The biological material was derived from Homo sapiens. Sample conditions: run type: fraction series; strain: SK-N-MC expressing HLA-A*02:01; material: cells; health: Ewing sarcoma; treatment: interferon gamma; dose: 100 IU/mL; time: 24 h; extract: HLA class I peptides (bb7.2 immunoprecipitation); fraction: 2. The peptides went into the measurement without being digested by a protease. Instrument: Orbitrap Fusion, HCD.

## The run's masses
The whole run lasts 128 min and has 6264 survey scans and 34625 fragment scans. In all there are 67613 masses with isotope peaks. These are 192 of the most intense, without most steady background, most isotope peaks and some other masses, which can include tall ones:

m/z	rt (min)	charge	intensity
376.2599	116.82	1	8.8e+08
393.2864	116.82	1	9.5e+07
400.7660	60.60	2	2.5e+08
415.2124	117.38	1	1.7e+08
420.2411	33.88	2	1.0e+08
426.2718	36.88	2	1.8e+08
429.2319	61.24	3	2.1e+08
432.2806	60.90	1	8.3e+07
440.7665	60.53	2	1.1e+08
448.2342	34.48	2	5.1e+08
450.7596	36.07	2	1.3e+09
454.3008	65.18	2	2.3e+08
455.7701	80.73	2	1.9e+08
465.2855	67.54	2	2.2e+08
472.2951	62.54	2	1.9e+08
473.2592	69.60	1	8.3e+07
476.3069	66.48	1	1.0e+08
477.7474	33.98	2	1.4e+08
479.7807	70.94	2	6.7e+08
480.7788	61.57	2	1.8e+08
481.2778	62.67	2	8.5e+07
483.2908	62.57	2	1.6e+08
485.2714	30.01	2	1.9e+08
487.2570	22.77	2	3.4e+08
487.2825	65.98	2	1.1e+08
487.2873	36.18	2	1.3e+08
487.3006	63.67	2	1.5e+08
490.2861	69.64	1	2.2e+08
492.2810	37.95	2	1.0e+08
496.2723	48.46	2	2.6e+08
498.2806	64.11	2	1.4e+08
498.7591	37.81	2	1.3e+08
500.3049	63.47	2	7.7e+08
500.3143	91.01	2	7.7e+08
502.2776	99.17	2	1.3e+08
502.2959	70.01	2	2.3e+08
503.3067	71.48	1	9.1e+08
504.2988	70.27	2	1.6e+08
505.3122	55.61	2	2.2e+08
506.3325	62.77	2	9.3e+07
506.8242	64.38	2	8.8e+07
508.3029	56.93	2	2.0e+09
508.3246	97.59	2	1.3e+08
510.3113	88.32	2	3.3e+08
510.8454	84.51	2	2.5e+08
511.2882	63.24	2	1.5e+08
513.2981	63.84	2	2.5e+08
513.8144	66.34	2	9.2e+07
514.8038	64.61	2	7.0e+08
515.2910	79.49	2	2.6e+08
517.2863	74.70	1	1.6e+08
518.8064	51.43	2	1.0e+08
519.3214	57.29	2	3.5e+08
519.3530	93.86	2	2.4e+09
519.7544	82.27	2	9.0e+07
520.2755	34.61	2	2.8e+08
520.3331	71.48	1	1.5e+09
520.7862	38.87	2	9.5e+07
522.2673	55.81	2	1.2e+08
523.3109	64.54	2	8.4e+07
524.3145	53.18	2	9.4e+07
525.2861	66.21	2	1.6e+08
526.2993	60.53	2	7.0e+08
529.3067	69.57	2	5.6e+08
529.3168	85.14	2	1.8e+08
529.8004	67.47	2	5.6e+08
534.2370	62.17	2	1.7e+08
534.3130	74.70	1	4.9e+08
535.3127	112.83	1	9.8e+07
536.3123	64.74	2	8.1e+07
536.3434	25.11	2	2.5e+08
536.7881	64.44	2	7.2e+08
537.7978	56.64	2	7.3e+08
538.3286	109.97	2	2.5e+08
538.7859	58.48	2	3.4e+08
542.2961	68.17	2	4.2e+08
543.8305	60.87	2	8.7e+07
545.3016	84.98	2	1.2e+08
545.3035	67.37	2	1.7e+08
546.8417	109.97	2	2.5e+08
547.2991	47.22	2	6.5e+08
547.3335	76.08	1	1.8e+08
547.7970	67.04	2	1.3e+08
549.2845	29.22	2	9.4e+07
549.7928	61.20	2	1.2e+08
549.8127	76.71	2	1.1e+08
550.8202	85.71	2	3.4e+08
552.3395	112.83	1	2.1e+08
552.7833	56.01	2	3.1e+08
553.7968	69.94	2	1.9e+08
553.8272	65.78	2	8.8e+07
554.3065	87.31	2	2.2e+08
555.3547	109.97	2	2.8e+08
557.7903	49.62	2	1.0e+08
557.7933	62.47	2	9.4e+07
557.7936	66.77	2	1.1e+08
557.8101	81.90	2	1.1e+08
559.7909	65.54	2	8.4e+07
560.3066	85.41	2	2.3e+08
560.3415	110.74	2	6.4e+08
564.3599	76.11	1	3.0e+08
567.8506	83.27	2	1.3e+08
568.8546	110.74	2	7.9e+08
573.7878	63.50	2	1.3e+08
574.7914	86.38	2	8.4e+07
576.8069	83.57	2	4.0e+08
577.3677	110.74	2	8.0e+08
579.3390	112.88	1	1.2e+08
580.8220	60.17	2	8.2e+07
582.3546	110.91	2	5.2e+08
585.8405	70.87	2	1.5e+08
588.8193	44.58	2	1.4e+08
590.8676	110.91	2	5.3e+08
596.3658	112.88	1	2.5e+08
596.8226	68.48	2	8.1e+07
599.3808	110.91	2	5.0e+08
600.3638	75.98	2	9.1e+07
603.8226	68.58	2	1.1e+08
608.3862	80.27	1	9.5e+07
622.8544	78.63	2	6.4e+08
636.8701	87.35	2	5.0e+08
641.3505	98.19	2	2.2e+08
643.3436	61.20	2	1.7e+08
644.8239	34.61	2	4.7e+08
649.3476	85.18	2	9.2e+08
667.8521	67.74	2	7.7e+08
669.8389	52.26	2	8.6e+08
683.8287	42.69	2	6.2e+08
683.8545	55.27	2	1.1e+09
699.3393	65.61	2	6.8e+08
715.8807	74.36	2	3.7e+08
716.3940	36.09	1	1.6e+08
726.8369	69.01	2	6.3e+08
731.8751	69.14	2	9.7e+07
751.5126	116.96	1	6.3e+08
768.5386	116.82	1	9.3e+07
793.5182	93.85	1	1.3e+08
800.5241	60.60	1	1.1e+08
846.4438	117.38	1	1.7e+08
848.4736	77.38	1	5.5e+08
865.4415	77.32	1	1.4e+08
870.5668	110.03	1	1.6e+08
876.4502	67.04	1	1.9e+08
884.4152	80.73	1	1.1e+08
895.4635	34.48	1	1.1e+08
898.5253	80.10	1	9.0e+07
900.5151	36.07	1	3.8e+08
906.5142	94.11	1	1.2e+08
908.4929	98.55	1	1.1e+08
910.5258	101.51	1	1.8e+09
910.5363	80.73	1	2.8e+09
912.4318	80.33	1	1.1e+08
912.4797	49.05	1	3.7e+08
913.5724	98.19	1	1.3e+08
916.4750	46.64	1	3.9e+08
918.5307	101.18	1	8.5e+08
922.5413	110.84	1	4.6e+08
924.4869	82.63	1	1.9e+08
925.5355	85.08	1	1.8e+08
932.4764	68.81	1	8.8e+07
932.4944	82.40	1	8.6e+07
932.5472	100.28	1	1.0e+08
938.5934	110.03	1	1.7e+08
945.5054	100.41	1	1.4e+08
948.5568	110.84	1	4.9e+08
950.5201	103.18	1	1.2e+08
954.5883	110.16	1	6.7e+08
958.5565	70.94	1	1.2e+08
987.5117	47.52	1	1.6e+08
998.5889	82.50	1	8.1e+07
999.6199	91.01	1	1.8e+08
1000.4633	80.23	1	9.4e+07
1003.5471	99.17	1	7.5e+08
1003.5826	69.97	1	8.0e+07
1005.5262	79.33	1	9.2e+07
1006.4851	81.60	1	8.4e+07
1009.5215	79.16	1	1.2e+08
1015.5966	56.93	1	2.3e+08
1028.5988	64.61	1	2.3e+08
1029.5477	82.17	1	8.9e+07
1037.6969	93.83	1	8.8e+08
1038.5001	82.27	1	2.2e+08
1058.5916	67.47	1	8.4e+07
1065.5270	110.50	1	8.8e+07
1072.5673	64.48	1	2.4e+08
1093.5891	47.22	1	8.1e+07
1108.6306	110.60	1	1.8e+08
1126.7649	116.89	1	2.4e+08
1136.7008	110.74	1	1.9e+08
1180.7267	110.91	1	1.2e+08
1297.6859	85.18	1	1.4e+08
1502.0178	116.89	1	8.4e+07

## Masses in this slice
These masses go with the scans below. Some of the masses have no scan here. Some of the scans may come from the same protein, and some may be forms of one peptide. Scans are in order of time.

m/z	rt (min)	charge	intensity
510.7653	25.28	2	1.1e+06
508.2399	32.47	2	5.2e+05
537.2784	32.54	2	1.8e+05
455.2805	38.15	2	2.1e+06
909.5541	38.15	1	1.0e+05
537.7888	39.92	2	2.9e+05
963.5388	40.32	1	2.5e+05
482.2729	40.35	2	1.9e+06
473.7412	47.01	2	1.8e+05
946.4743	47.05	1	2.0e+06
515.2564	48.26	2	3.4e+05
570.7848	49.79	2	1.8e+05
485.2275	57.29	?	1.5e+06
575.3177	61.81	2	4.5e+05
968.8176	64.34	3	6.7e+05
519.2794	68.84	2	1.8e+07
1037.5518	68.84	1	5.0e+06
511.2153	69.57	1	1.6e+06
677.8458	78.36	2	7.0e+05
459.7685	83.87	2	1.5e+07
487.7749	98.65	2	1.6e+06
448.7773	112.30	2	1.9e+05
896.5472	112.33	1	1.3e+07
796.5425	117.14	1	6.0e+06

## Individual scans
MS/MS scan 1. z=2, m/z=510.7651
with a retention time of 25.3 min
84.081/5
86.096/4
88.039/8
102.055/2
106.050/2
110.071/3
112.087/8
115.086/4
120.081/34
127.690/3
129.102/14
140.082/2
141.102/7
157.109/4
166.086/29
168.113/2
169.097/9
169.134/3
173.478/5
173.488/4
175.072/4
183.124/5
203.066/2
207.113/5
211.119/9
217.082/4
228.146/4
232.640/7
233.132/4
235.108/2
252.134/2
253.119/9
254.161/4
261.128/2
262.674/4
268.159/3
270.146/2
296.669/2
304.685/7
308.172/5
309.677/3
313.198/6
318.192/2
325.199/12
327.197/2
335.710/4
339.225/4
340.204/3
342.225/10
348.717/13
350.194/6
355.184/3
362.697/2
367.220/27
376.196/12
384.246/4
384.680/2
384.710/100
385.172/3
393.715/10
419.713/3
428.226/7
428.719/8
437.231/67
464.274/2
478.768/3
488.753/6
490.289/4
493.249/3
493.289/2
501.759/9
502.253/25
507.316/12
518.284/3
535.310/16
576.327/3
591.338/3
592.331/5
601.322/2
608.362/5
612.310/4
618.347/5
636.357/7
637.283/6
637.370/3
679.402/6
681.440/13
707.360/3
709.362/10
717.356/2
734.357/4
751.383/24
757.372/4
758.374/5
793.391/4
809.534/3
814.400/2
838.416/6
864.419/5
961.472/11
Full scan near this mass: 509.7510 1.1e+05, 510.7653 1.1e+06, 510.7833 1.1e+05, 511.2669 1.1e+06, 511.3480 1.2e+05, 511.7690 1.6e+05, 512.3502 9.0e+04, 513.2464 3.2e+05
Peak annotations: 88.039 = imm D | 112.087 = imm R-NH3 | 120.081 = imm F | 141.102 = int(PA-CO) | 166.086 = y1 | 169.097 = int(PA) | 175.072 = int(DS-CO) | 203.066 = int(DS) | 211.119 = b2-NH3 | 217.082 = int(TD) | 228.146 = b2 | 232.640 = b4-NH3²⁺ | 235.108 = y2-H2O | 252.134 = int(PAT-H2O) | 253.119 = y2 | 254.161 = int(RP) | 268.159 = b5-NH3²⁺ | 270.146 = int(PAT) | 318.192 = b6-H2O²⁺ | 325.199 = int(ARP) | 327.197 = b6²⁺ | 367.220 = b3-NH3 | 376.196 = b7-NH3²⁺ | 384.246 = b3 | 384.710 = b7²⁺ | 385.172 = int(PATD) | 419.713 = b8-NH3²⁺ | 428.226 = b8²⁺ | 464.274 = b4-NH3 | 501.759 = p-H2O²⁺ | 502.253 = p-NH3²⁺ | 535.310 = b5-NH3 | 636.357 = b6-NH3 | 637.283 = y6 | 751.383 = b7-NH3 | 793.391 = y7 | 838.416 = b8-NH3 | 864.419 = y8
Sequence: RARPATDSF
Estimated confidence: fairly high, 95%
Other possibilities: none close
Source protein: Eukaryotic translation initiation factor 4B (EIF4B, P23588)

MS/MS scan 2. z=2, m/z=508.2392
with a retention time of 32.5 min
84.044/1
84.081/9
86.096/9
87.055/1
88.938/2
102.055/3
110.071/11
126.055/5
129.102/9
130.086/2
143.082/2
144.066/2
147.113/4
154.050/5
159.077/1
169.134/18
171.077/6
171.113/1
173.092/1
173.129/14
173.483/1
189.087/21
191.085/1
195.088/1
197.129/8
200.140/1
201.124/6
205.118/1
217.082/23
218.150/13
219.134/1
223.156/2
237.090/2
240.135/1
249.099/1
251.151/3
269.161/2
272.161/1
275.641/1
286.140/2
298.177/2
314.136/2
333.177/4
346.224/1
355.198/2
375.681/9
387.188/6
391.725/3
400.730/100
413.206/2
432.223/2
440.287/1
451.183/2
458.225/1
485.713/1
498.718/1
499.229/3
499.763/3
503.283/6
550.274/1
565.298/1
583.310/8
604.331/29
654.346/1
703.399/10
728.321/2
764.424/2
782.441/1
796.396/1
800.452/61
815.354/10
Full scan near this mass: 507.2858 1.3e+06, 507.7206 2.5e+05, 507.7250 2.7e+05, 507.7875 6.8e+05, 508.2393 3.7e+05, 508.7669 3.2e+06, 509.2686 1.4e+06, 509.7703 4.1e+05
Peak annotations: 84.044 = imm E-H2O | 86.096 = imm L/I | 102.055 = imm E | 110.071 = imm H | 173.129 = a2 | 201.124 = b2 | 251.151 = y2-H2O | 269.161 = y2 | 499.229 = p-H2O²⁺ | 728.321 = y6 | 815.354 = y7
Sequence: SLSSEDQHL
Estimated confidence: fairly high, 90%
Other possibilities: none close
Source protein: Fibrous sheath-interacting protein 1 (FSIP1, Q8NA03)

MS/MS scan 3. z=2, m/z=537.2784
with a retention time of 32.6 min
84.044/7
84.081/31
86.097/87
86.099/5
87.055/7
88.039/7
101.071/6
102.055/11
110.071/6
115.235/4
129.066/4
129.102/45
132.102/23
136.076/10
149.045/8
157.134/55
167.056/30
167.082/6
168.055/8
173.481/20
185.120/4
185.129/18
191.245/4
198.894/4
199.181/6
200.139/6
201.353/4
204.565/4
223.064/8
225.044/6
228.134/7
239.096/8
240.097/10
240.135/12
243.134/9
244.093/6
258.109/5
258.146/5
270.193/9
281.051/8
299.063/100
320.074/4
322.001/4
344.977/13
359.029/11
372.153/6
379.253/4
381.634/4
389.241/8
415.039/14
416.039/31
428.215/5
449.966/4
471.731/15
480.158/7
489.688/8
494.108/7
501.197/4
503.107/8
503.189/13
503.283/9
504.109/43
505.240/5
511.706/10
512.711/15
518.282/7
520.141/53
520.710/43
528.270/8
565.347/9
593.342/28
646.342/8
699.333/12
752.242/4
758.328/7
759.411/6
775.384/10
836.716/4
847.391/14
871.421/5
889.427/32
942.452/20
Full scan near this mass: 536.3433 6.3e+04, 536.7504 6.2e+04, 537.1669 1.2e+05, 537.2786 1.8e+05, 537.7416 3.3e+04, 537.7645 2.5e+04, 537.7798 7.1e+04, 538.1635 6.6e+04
Peak annotations: 84.044 = imm E-H2O | 84.081 = imm K-NH3 | 86.097 = imm L/I | 87.055 = imm N | 101.071 = imm Q | 102.055 = imm E | 132.102 = y1 | 157.134 = a2 | 185.129 = b2 | 243.134 = y2-H2O | 372.153 = int(NEQ) | 389.241 = y3 | 428.215 = b4 | 471.731 = b8²⁺ | 501.197 = int(NEQE) | 518.282 = y4 | 528.270 = p-H2O²⁺ | 646.342 = y5 | 775.384 = y6 | 871.421 = y7-H2O | 889.427 = y7 | 942.452 = b8
Sequence: ALNEQEKEL
Estimated confidence: high, 99%
Other possibilities: none close
Source protein: Ran-binding protein 9 (RANBP9, Q96S59)

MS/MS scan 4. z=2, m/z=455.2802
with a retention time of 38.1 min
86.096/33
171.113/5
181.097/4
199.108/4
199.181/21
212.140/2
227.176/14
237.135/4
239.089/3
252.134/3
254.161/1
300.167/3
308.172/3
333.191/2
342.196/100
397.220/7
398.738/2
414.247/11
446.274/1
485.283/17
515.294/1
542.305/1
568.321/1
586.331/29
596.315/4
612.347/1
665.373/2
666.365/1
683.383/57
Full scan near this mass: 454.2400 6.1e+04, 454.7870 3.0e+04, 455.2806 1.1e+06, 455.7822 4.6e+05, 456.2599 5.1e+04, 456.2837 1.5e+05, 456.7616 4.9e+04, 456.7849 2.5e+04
Peak annotations: 86.096 = imm L/I | 171.113 = int(PT-CO) | 181.097 = int(PT-H2O) | 199.108 = int(PT) | 199.181 = a2 | 227.176 = b2 | 254.161 = int(PR) | 300.167 = y3-NH3 | 333.191 = y7-H2O²⁺ | 342.196 = y7²⁺ | 397.220 = y4-NH3 | 398.738 = y8²⁺ | 414.247 = y4 | 446.274 = p-H2O²⁺ | 485.283 = y5 | 568.321 = y6-H2O | 586.331 = y6 | 665.373 = y7-H2O | 683.383 = y7
Sequence: ILPTAPRAA
Estimated confidence: high, 99%
Other possibilities: none close
Source protein: Eukaryotic translation initiation factor 4B (EIF4B, P23588)

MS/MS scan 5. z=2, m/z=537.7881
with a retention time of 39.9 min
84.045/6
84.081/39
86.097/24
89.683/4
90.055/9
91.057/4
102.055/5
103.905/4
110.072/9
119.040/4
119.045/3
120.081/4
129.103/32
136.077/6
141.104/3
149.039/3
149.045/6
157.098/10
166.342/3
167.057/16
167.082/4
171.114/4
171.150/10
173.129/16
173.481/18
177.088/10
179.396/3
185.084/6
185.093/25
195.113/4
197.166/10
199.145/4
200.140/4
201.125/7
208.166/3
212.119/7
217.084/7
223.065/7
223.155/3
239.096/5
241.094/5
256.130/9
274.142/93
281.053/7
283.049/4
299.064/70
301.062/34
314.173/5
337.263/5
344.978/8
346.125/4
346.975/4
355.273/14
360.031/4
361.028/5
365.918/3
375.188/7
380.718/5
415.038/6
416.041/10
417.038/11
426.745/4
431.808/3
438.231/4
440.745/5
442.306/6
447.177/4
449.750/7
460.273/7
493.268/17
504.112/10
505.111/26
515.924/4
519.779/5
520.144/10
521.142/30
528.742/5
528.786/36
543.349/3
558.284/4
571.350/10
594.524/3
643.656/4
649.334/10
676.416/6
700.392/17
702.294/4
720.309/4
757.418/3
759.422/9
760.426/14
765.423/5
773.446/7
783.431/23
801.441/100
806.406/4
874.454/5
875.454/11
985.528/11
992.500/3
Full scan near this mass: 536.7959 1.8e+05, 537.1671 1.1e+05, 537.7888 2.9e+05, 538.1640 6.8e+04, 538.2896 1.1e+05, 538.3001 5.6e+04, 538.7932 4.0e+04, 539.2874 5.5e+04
Peak annotations: 84.045 = imm E-H2O | 84.081 = imm K-NH3 | 86.097 = imm L/I | 90.055 = y1 | 102.055 = imm E | 177.088 = y2 | 256.130 = y3-H2O | 274.142 = y3 | 337.263 = b3-H2O | 346.125 = int(SEE) | 355.273 = b3 | 375.188 = y4 | 440.745 = b8-H2O²⁺ | 442.306 = b4 | 447.177 = int(SEET) | 449.750 = b8²⁺ | 493.268 = b9²⁺ | 528.786 = p-H2O²⁺ | 571.350 = b5 | 700.392 = b6 | 702.294 = y7-H2O | 720.309 = y7 | 773.446 = a7 | 783.431 = b7-H2O | 801.441 = b7 | 985.528 = b9
Sequence: KLLSEETPSA
Estimated confidence: high, 99%
Other possibilities: none close
Source protein: Lysine-specific demethylase 5B (KDM5B, Q9UGL1)

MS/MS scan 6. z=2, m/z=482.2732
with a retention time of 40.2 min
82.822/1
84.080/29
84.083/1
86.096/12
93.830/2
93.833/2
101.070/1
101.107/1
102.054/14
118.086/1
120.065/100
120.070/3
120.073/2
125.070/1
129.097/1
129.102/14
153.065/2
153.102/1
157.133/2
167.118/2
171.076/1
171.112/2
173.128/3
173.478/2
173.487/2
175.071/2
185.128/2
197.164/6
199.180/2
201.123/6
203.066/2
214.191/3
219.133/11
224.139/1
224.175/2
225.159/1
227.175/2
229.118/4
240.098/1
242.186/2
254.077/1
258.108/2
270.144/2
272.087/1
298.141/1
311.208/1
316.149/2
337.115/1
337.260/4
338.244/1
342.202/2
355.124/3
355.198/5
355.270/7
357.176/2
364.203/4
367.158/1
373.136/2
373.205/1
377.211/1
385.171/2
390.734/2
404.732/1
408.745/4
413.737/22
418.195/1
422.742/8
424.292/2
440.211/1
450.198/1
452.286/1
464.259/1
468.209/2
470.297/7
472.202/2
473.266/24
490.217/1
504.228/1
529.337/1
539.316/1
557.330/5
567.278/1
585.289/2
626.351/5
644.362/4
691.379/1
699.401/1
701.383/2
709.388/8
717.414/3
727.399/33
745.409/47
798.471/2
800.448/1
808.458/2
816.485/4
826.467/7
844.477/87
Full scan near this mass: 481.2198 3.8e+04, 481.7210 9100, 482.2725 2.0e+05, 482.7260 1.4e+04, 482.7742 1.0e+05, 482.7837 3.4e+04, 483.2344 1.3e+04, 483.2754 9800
Peak annotations: 84.080 = imm K-NH3 | 86.096 = imm L/I | 101.107 = a1 | 102.054 = y1-H2O | 120.065 = y1 | 175.071 = int(SS) | 199.180 = int(LL-CO) | 201.123 = y2-H2O | 203.066 = int(DS) | 214.191 = a2 | 219.133 = y2 | 224.175 = b2-H2O | 225.159 = b2-NH3 | 227.175 = int(LL) | 229.118 = int(LD) | 242.186 = b2 | 298.141 = int(LDS-H2O) | 316.149 = int(LDS) | 337.260 = b3-H2O | 338.244 = b3-NH3 | 342.202 = int(LLD) | 355.270 = b3 | 364.203 = b7-H2O²⁺ | 373.205 = b7²⁺ | 413.737 = b8-H2O²⁺ | 422.742 = b8²⁺ | 452.286 = b4-H2O | 470.297 = b4 | 473.266 = p-H2O²⁺ | 529.337 = a5 | 539.316 = b5-H2O | 557.330 = b5 | 626.351 = b6-H2O | 644.362 = b6 | 717.414 = a7 | 727.399 = b7-H2O | 745.409 = b7 | 816.485 = a8 | 826.467 = b8-H2O | 844.477 = b8
Sequence: KLLDSSTVT
Estimated confidence: high, 99%
Other possibilities: none close
Source protein: Proteasome subunit alpha type-6 (PSMA6, P60900)

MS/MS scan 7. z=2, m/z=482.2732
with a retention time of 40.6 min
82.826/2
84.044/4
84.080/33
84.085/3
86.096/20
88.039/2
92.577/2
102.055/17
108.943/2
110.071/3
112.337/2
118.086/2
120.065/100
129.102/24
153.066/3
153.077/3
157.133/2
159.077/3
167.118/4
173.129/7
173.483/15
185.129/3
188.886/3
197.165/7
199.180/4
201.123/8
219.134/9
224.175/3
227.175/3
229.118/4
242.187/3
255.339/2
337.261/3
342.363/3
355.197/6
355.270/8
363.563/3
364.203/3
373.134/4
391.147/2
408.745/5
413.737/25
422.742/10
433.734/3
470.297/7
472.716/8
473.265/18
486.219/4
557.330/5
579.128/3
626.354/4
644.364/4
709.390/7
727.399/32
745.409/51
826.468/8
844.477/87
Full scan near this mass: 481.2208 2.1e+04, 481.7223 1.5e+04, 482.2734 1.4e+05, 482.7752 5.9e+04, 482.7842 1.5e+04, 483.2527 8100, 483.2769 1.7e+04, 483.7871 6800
Same precursor as scan 6 and at about the same time. Recurring here: scan 6's b4, b5, b6, b7, b8, b8²⁺, y1 and y2.
Peak annotations: 84.080 = imm K-NH3 | 86.096 = imm L/I | 88.039 = imm D | 102.055 = y1-H2O | 120.065 = y1 | 199.180 = int(LL-CO) | 201.123 = y2-H2O | 219.134 = y2 | 224.175 = b2-H2O | 227.175 = int(LL) | 229.118 = int(LD) | 242.187 = b2 | 337.261 = b3-H2O | 355.270 = b3 | 364.203 = b7-H2O²⁺ | 391.147 = int(DSST) | 413.737 = b8-H2O²⁺ | 422.742 = b8²⁺ | 470.297 = b4 | 473.265 = p-H2O²⁺ | 557.330 = b5 | 626.354 = b6-H2O | 644.364 = b6 | 727.399 = b7-H2O | 745.409 = b7 | 826.468 = b8-H2O | 844.477 = b8
Sequence: KLLDSSTVT
Estimated confidence: high, 99%
Other possibilities: none close
Source protein: Proteasome subunit alpha type-6 (PSMA6, P60900)

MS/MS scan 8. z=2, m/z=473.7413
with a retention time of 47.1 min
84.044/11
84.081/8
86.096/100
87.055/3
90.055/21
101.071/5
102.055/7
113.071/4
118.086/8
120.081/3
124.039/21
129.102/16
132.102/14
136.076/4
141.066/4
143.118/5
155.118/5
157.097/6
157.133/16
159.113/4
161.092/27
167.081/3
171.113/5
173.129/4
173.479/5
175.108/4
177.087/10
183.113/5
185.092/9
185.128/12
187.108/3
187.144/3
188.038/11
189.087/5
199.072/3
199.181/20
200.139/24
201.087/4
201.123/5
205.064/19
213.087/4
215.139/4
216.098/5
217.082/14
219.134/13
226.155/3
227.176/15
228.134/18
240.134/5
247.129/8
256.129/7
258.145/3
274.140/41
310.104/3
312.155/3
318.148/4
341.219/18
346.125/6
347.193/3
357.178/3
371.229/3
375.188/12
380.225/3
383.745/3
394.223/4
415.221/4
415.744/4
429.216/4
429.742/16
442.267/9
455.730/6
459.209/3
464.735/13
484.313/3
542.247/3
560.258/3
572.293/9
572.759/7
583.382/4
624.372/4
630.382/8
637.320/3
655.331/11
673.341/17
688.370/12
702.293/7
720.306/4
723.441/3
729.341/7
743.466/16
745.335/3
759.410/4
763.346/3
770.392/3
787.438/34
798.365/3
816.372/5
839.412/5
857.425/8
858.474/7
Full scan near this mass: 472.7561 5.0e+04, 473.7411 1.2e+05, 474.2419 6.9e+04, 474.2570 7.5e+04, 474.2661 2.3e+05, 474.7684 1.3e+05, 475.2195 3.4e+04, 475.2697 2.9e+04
Relative to scan 5, the neutral mass is about 128.09 Da lighter. Shared peaks include scan 5's y1, y2, y3, y4 and y7. Moved by the same mass: that scan's b3 to 227.176 (b2 here), b6 to 572.293 (b5 here), b7 to 673.341 (b6 here), b9 to 857.425 (b8 here).
Peak annotations: 84.044 = imm E-H2O | 86.096 = imm L/I | 90.055 = y1 | 102.055 = imm E | 177.087 = y2 | 199.181 = a2 | 227.176 = b2 | 256.129 = y3-H2O | 274.140 = y3 | 346.125 = int(SEE) | 357.178 = y4-H2O | 375.188 = y4 | 459.209 = int(LSEE) | 464.735 = p-H2O²⁺ | 572.293 = b5 | 655.331 = b6-H2O | 673.341 = b6 | 702.293 = y7-H2O | 720.306 = y7 | 770.392 = b7 | 839.412 = b8-H2O | 857.425 = b8
Sequence: LLSEETPSA
Estimated confidence: high, 99%
Other possibilities: none close
Source protein: Lysine-specific demethylase 5B (KDM5B, Q9UGL1)
Probably mixed in: GM[Oxidation]IEKLVAA/2 at m/z 474.27, with 161.092 = y2 | 205.064 = b2 | 318.148 = b3 | 630.382 = y6 | 688.370 = b6 | 743.466 = y7 | 787.438 = b7 | 858.474 = b8

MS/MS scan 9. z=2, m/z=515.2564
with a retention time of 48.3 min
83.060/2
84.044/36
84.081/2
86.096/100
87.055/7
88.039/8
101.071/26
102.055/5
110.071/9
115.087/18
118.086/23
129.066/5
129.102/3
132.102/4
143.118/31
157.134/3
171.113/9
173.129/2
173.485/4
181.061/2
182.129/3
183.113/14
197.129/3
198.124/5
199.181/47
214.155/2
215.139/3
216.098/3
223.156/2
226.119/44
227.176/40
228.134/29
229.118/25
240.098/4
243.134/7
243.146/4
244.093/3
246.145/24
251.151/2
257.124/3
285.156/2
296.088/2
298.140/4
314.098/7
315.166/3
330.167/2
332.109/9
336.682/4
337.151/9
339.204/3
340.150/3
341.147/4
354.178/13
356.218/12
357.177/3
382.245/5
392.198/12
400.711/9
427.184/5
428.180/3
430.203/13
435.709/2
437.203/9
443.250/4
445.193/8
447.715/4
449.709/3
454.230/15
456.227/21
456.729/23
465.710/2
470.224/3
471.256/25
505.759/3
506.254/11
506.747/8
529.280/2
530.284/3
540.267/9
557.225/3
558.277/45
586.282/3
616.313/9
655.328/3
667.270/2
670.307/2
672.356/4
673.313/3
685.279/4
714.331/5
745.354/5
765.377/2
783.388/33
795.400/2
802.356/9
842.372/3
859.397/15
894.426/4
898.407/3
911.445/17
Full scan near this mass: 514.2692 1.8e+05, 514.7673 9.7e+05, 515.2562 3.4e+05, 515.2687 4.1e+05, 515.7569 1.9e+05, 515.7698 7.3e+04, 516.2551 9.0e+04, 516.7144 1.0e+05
Peak annotations: 84.044 = imm E-H2O | 86.096 = imm L/I | 87.055 = imm N | 102.055 = imm E | 110.071 = imm H | 132.102 = y1 | 143.118 = a2 | 171.113 = b2 | 285.156 = b3 | 357.177 = int(LNE) | 382.245 = y3 | 430.203 = y7²⁺ | 449.709 = b8²⁺ | 506.254 = p-H2O²⁺ | 506.747 = p-NH3²⁺ | 529.280 = y4 | 616.313 = y5 | 745.354 = y6 | 795.400 = y7-CH4SO | 842.372 = y7-NH3 | 859.397 = y7 | 898.407 = b8
Sequence: GLNESM[Oxidation]HLI
Estimated confidence: high, 99%
Other possibilities: none close
Source protein: Ubiquitin-protein ligase E3B (UBE3B, Q7Z3V4)
Probably mixed in: ILESDPQQV/2 at m/z 514.77, with 118.086 = y1 | 227.176 = b2 | 246.145 = y2 | 356.218 = b3 | 443.250 = b4 | 471.256 = y4 | 558.277 = b5 | 586.282 = y5 | 655.328 = b6 | 673.313 = y6 | 783.388 = b7 | 802.356 = y7 | 911.445 = b8

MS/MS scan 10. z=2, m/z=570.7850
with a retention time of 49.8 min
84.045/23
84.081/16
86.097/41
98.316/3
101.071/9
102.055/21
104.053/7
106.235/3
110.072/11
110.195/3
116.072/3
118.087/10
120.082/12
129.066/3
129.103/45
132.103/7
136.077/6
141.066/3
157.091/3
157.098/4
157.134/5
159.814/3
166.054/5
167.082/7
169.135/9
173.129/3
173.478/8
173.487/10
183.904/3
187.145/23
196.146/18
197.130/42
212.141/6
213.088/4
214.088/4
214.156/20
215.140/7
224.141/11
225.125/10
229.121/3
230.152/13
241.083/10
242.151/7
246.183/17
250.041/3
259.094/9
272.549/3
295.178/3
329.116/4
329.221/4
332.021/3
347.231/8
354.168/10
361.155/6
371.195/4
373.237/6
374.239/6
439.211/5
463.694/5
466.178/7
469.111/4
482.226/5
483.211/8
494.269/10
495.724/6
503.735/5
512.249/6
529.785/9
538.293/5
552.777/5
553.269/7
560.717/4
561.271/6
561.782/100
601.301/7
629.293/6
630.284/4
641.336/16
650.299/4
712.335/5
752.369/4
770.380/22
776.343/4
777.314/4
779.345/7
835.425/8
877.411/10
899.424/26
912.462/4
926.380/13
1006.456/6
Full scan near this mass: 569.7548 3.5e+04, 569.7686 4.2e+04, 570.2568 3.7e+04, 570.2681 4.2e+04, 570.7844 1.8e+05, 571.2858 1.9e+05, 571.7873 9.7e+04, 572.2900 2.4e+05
Peak annotations: 84.045 = imm E-H2O | 84.081 = imm K-NH3 | 86.097 = imm L/I | 101.071 = a1 | 102.055 = imm E | 104.053 = imm M | 118.087 = y1 | 120.082 = imm F | 212.141 = int(TK-H2O) | 214.156 = a2 | 224.141 = b2-H2O | 225.125 = b2-NH3 | 230.152 = int(TK) | 241.083 = int(EE-H2O) | 242.151 = b2 | 246.183 = y2 | 259.094 = int(EE) | 329.221 = y3-H2O | 347.231 = y3 | 354.168 = b3-NH3 | 371.195 = b3 | 482.226 = b4-H2O | 483.211 = b4-NH3 | 494.269 = y4 | 503.735 = b8-NH3²⁺ | 512.249 = b8²⁺ | 561.782 = p-H2O²⁺ | 629.293 = b5-H2O | 630.284 = b5-NH3 | 641.336 = y5 | 752.369 = y6-H2O | 770.380 = y6 | 777.314 = b6-NH3 | 835.425 = y7-CH4SO | 899.424 = y7 | 1006.456 = b8-NH3
Sequence: QLEEFM[Oxidation]TKV
Estimated confidence: high, 99%
Other possibilities: none close
Source protein: Conserved oligomeric Golgi complex subunit 3 (COG3, Q96JB2)

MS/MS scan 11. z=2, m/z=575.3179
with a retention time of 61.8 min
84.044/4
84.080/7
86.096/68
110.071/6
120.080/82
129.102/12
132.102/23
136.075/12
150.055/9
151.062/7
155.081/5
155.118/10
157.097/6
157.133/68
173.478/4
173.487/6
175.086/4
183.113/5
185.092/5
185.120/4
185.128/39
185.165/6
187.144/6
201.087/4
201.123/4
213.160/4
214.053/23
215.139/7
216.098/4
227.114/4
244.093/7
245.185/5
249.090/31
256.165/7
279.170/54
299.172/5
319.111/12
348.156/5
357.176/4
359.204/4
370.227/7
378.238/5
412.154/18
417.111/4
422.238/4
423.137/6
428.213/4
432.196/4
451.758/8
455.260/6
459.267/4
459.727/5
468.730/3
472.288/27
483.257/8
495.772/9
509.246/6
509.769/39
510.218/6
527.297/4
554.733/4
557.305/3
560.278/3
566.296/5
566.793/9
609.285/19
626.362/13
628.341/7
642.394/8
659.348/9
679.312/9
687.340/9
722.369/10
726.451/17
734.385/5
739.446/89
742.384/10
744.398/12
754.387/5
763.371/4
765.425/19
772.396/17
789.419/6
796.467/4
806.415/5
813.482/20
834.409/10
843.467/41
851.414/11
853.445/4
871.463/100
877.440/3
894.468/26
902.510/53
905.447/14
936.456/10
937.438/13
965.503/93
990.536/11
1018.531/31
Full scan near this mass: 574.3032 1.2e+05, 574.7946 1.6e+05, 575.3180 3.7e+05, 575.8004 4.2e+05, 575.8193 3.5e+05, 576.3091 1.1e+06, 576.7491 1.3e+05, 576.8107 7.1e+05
Peak annotations: 84.044 = imm E-H2O | 86.096 = imm L/I | 120.080 = imm F | 132.102 = y1 | 157.133 = a2 | 185.128 = b2 | 201.087 = int(AE) | 256.165 = b3 | 279.170 = y2 | 378.238 = y3 | 483.257 = y9²⁺ | 509.769 = b10²⁺ | 628.341 = b6 | 744.398 = a8 | 754.387 = b8-H2O | 765.425 = y7 | 772.396 = b8 | 843.467 = a9 | 853.445 = b9-H2O | 871.463 = b9 | 877.440 = y8-NH3 | 894.468 = y8 | 965.503 = y9 | 990.536 = a10 | 1018.531 = b10
Sequence: ALAESRGSVFL
Estimated confidence: high, 99%
Other possibilities: none close
Source protein: TBC1 domain family member 16 (TBC1D16, Q8TBP0)
Probably mixed in: TM[Oxidation]YPGLPSRL/2 at m/z 575.80, with 249.090 = b2 | 412.154 = b3 | 472.288 = y4 | 642.394 = y6 | 679.312 = b6 | 739.446 = y7 | 902.510 = y8

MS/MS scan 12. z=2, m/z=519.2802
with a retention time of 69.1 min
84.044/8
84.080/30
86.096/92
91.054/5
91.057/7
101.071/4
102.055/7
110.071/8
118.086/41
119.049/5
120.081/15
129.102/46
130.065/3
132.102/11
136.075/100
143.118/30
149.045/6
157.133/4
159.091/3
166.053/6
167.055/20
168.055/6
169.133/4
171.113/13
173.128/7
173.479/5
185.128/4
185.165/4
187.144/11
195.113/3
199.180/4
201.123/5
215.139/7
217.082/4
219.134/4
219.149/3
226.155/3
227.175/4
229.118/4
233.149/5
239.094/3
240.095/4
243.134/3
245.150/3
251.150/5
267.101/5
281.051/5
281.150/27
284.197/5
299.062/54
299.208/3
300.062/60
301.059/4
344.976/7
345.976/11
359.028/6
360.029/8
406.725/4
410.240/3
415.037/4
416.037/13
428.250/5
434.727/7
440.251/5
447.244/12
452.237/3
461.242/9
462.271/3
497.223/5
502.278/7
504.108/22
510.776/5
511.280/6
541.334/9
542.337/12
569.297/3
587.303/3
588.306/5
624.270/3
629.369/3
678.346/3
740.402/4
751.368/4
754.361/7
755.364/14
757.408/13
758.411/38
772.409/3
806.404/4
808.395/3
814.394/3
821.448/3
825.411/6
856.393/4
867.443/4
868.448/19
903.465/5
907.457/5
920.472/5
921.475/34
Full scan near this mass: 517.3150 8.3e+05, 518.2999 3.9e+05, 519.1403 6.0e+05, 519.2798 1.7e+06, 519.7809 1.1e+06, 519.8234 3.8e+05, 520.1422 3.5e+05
Peak annotations: 84.044 = imm E-H2O | 84.080 = imm K-NH3 | 86.096 = imm L/I | 102.055 = imm E | 118.086 = y1 | 136.075 = imm Y | 143.118 = a2 | 171.113 = b2 | 281.150 = y2 | 299.208 = b3 | 410.240 = b4-H2O | 428.250 = b4 | 497.223 = y4 | 541.334 = b5 | 757.408 = b7 | 867.443 = y7 | 920.472 = b8
Sequence: GLKELSEYV
Estimated confidence: high, 99%
Other possibilities: none close
Source protein: eIF5-mimic protein 2 (BZW1, Q7L1Q6)

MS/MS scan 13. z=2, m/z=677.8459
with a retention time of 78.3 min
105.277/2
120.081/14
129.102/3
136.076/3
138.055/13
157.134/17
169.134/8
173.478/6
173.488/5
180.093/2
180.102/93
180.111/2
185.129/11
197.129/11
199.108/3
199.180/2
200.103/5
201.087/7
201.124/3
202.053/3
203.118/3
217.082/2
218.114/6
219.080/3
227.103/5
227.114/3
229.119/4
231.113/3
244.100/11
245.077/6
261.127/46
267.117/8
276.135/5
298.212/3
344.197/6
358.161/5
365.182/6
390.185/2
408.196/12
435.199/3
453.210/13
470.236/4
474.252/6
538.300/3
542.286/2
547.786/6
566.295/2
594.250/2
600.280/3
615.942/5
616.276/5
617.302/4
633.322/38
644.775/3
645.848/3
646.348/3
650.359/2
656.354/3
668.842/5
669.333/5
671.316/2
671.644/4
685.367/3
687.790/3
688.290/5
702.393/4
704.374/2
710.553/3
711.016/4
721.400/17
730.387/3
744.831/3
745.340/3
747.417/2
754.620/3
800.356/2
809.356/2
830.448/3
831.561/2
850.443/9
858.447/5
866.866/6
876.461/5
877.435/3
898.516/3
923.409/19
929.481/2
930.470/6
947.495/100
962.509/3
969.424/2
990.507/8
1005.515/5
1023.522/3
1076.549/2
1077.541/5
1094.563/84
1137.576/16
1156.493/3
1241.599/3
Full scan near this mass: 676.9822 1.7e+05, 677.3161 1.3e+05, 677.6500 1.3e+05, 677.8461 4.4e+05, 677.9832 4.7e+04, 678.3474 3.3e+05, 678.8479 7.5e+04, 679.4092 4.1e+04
Peak annotations: 120.081 = imm F | 197.129 = b2-CH4SO | 199.108 = int(PE-CO) | 200.103 = y2-H2O | 201.087 = y2-NH3 | 217.082 = int(ES) | 218.114 = y2 | 227.103 = int(PE) | 261.127 = b2 | 276.135 = int(FQ) | 344.197 = b3-CH4SO | 365.182 = y3 | 390.185 = b3-H2O | 408.196 = b3 | 470.236 = int(PESR) | 474.252 = y8²⁺ | 547.786 = y9²⁺ | 616.276 = b5-H2O | 633.322 = b10²⁺ | 645.848 = p-CH4SO²⁺ | 646.348 = p-CH4SO²⁺ M+1 | 668.842 = p-H2O²⁺ | 669.333 = p-NH3²⁺ | 704.374 = y6-NH3 | 721.400 = y6 | 730.387 = int(PESRIF) | 850.443 = y7 | 929.481 = y8-H2O | 930.470 = y8-NH3 | 947.495 = y8 | 962.509 = a8 | 990.507 = b8 | 1076.549 = y9-H2O | 1077.541 = y9-NH3 | 1094.563 = y9 | 1137.576 = b9 | 1241.599 = y10
Sequence: LM[Oxidation]FPESRIFQA
Estimated confidence: high, 99%
Other possibilities: none close
Source protein: Exocyst complex component 8 (EXOC8, Q8IYI6)

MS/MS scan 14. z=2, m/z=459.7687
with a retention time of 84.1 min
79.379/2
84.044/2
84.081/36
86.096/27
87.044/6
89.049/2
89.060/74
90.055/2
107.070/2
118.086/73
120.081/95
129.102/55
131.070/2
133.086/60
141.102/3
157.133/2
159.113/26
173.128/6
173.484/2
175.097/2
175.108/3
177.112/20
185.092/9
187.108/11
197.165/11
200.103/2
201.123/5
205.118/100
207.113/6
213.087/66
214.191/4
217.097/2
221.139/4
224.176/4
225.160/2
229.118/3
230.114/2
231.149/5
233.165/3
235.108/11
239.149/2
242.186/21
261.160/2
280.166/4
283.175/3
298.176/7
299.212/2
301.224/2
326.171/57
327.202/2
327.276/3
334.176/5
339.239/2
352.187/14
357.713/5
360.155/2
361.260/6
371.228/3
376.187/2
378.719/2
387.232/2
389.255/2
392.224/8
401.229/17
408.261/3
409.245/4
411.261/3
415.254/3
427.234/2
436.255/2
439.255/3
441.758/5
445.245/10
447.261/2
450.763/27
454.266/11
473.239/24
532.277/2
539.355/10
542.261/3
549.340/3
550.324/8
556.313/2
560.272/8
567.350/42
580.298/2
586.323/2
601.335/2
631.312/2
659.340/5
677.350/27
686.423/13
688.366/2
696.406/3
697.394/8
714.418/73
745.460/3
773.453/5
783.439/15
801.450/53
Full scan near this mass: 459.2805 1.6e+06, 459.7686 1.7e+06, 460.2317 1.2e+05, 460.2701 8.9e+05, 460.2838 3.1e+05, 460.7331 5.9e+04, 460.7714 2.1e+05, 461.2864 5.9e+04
Peak annotations: 84.081 = imm K-NH3 | 86.096 = imm L/I | 118.086 = y1 | 120.081 = imm F | 185.092 = int(PD-CO) | 187.108 = y2-H2O | 201.123 = int(DI-CO) | 205.118 = y2 | 207.113 = int(FS-CO) | 213.087 = int(PD) | 214.191 = a2 | 217.097 = int(FS-H2O) | 224.176 = b2-H2O | 225.160 = b2-NH3 | 229.118 = int(DI) | 233.165 = int(IF-CO) | 235.108 = int(FS) | 242.186 = b2 | 261.160 = int(IF) | 326.171 = int(LPD) | 334.176 = y3-H2O | 339.239 = b3 | 352.187 = y3 | 357.713 = b6²⁺ | 376.187 = int(DIF) | 392.224 = b7-H2O²⁺ | 401.229 = b7²⁺ | 436.255 = b4-H2O | 439.255 = int(LPDI) | 447.261 = y4-H2O | 450.763 = p-H2O²⁺ | 454.266 = b4 | 473.239 = int(PDIF) | 539.355 = a5 | 549.340 = b5-H2O | 550.324 = b5-NH3 | 560.272 = int(PDIFS) | 567.350 = b5 | 580.298 = y5 | 659.340 = y6-H2O | 677.350 = y6 | 686.423 = a6 | 696.406 = b6-H2O | 697.394 = b6-NH3 | 714.418 = b6 | 773.453 = a7 | 783.439 = b7-H2O | 801.450 = b7
Sequence: KLPDIFSV
Estimated confidence: medium, 65%
Other possibilities: KLPDLFSV (very low, 30%)
Source protein: E3 ubiquitin-protein ligase TRIP12 (TRIP12, Q14669) (or a close relative)

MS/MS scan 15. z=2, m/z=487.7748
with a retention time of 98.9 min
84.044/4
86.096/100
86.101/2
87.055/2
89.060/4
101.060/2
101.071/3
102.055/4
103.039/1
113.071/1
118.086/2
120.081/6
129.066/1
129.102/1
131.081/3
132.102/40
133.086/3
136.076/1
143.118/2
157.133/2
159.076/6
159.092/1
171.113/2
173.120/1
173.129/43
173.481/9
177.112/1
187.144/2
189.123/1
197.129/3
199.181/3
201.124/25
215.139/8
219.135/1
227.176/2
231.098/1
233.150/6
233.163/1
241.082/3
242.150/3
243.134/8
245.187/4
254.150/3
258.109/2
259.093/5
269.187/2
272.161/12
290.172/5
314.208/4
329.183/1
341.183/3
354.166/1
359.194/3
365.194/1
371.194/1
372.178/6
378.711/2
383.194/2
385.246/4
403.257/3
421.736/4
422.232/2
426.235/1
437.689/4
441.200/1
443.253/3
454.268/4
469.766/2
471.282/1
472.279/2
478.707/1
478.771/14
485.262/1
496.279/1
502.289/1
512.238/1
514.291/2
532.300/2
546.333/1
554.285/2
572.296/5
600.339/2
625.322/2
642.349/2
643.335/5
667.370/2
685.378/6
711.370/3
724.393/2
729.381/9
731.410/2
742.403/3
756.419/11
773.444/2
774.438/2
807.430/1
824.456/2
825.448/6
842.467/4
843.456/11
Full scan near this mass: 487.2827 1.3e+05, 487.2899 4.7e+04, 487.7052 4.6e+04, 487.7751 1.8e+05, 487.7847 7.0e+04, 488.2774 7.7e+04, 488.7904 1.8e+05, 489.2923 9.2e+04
Peak annotations: 84.044 = imm E-H2O | 86.096 = imm L/I | 102.055 = imm E | 131.081 = int(GT-CO) | 132.102 = y1 | 143.118 = int(IG-CO) | 159.076 = int(GT) | 171.113 = int(IG) | 173.129 = a2 | 199.181 = int(LI-CO) | 201.124 = b2 | 215.139 = y2-H2O | 227.176 = int(LI) | 231.098 = int(EE-CO) | 233.150 = y2 | 241.082 = int(EE-H2O) | 243.134 = int(IE) | 259.093 = int(EE) | 272.161 = y3-H2O | 290.172 = y3 | 314.208 = b3 | 354.166 = int(IEE-H2O) | 372.178 = int(IEE) | 385.246 = y4-H2O | 403.257 = y4 | 443.253 = b4 | 478.771 = p-H2O²⁺ | 485.262 = int(LIEE) | 514.291 = y5-H2O | 532.300 = y5 | 554.285 = b5-H2O | 572.296 = b5 | 643.335 = y6-H2O | 667.370 = b6-H2O | 685.378 = b6 | 724.393 = b7-H2O | 742.403 = b7 | 756.419 = y7-H2O | 774.438 = y7 | 825.448 = b8-H2O | 843.456 = b8
Sequence: SLIEEIGTL
Estimated confidence: medium, 80%
Other possibilities: TVLEELASI (very low, 10%)

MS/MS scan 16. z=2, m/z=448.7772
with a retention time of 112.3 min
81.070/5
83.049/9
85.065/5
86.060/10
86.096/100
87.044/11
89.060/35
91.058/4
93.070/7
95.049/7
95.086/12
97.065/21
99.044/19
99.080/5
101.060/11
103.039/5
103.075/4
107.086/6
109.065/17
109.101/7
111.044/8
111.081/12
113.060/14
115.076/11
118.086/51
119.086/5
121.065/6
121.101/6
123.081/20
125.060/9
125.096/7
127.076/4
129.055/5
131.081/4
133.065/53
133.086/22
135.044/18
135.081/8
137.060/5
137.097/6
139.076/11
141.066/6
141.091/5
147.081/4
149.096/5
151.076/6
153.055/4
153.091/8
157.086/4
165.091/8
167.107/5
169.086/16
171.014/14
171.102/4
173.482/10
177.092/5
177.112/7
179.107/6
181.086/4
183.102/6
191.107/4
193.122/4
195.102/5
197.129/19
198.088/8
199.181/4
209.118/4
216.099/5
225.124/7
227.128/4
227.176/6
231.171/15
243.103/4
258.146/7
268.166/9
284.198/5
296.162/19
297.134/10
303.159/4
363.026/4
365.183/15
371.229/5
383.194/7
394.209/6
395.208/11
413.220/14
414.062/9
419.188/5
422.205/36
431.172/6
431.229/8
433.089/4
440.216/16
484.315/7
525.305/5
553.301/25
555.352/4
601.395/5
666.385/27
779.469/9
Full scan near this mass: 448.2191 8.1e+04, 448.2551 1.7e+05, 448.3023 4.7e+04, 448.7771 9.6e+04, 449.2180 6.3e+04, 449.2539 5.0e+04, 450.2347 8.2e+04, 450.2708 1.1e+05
Peak annotations: 86.096 = imm L/I | 118.086 = y1 | 197.129 = a2 | 198.088 = int(ASG-H2O) | 216.099 = int(ASG) | 225.124 = b2 | 231.171 = y2 | 258.146 = int(SGL) | 268.166 = a3 | 284.198 = int(GLL) | 296.162 = b3 | 365.183 = b4-H2O | 371.229 = int(SGLL) | 383.194 = b4 | 422.205 = b5-H2O | 440.216 = b5 | 525.305 = a6 | 553.301 = b6 | 601.395 = y6 | 666.385 = b7 | 779.469 = b8
Sequence: [Gln->pyro-Glu]-QLASGLLLV
Estimated confidence: high, 99%
Other possibilities: none close
Source protein: Large ribosomal subunit protein eL6 (RPL6, Q02878)

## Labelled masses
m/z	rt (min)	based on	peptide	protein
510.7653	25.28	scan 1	RARPATDSF	EIF4B
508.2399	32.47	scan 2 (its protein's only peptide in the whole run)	SLSSEDQHL	FSIP1 (rests on one peptide)
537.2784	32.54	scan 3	ALNEQEKEL	RANBP9
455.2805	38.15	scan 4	ILPTAPRAA	EIF4B
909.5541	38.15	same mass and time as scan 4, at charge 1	ILPTAPRAA	EIF4B
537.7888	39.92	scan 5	KLLSEETPSA	KDM5B
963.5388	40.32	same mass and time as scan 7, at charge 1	KLLDSSTVT	PSMA6
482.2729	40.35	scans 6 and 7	KLLDSSTVT	PSMA6
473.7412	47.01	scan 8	LLSEETPSA	KDM5B
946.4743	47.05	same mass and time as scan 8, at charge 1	LLSEETPSA	KDM5B
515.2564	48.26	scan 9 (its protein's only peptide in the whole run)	GLNESM[Oxidation]HLI	UBE3B (rests on one peptide)
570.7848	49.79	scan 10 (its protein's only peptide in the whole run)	QLEEFM[Oxidation]TKV	COG3 (rests on one peptide)
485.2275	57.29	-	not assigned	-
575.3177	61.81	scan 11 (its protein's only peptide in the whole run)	ALAESRGSVFL	TBC1D16 (rests on one peptide)
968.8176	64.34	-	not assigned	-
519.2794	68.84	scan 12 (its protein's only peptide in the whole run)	GLKELSEYV	BZW1 (rests on one peptide)
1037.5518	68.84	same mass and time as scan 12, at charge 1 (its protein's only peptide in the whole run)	GLKELSEYV	BZW1 (rests on one peptide)
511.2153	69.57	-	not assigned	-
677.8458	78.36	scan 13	LM[Oxidation]FPESRIFQA	EXOC8
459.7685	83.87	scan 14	KLPDIFSV (I or L uncertain)	TRIP12 (or a close relative)
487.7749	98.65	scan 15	SLIEEIGTL (uncertain)	-
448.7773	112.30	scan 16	[Gln->pyro-Glu]-QLASGLLLV	RPL6
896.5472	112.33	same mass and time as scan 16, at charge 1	[Gln->pyro-Glu]-QLASGLLLV	RPL6
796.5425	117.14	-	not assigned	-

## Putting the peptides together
- Scans 1 and 4: 2 peptides of Eukaryotic translation initiation factor 4B (EIF4B, P23588). These scans cover residues 72-80 and 200-208 of its 611 residues.
- Scans 5 and 8: 2 peptides of Lysine-specific demethylase 5B (KDM5B, Q9UGL1). These scans cover residues 878-887 of its 1544 residues.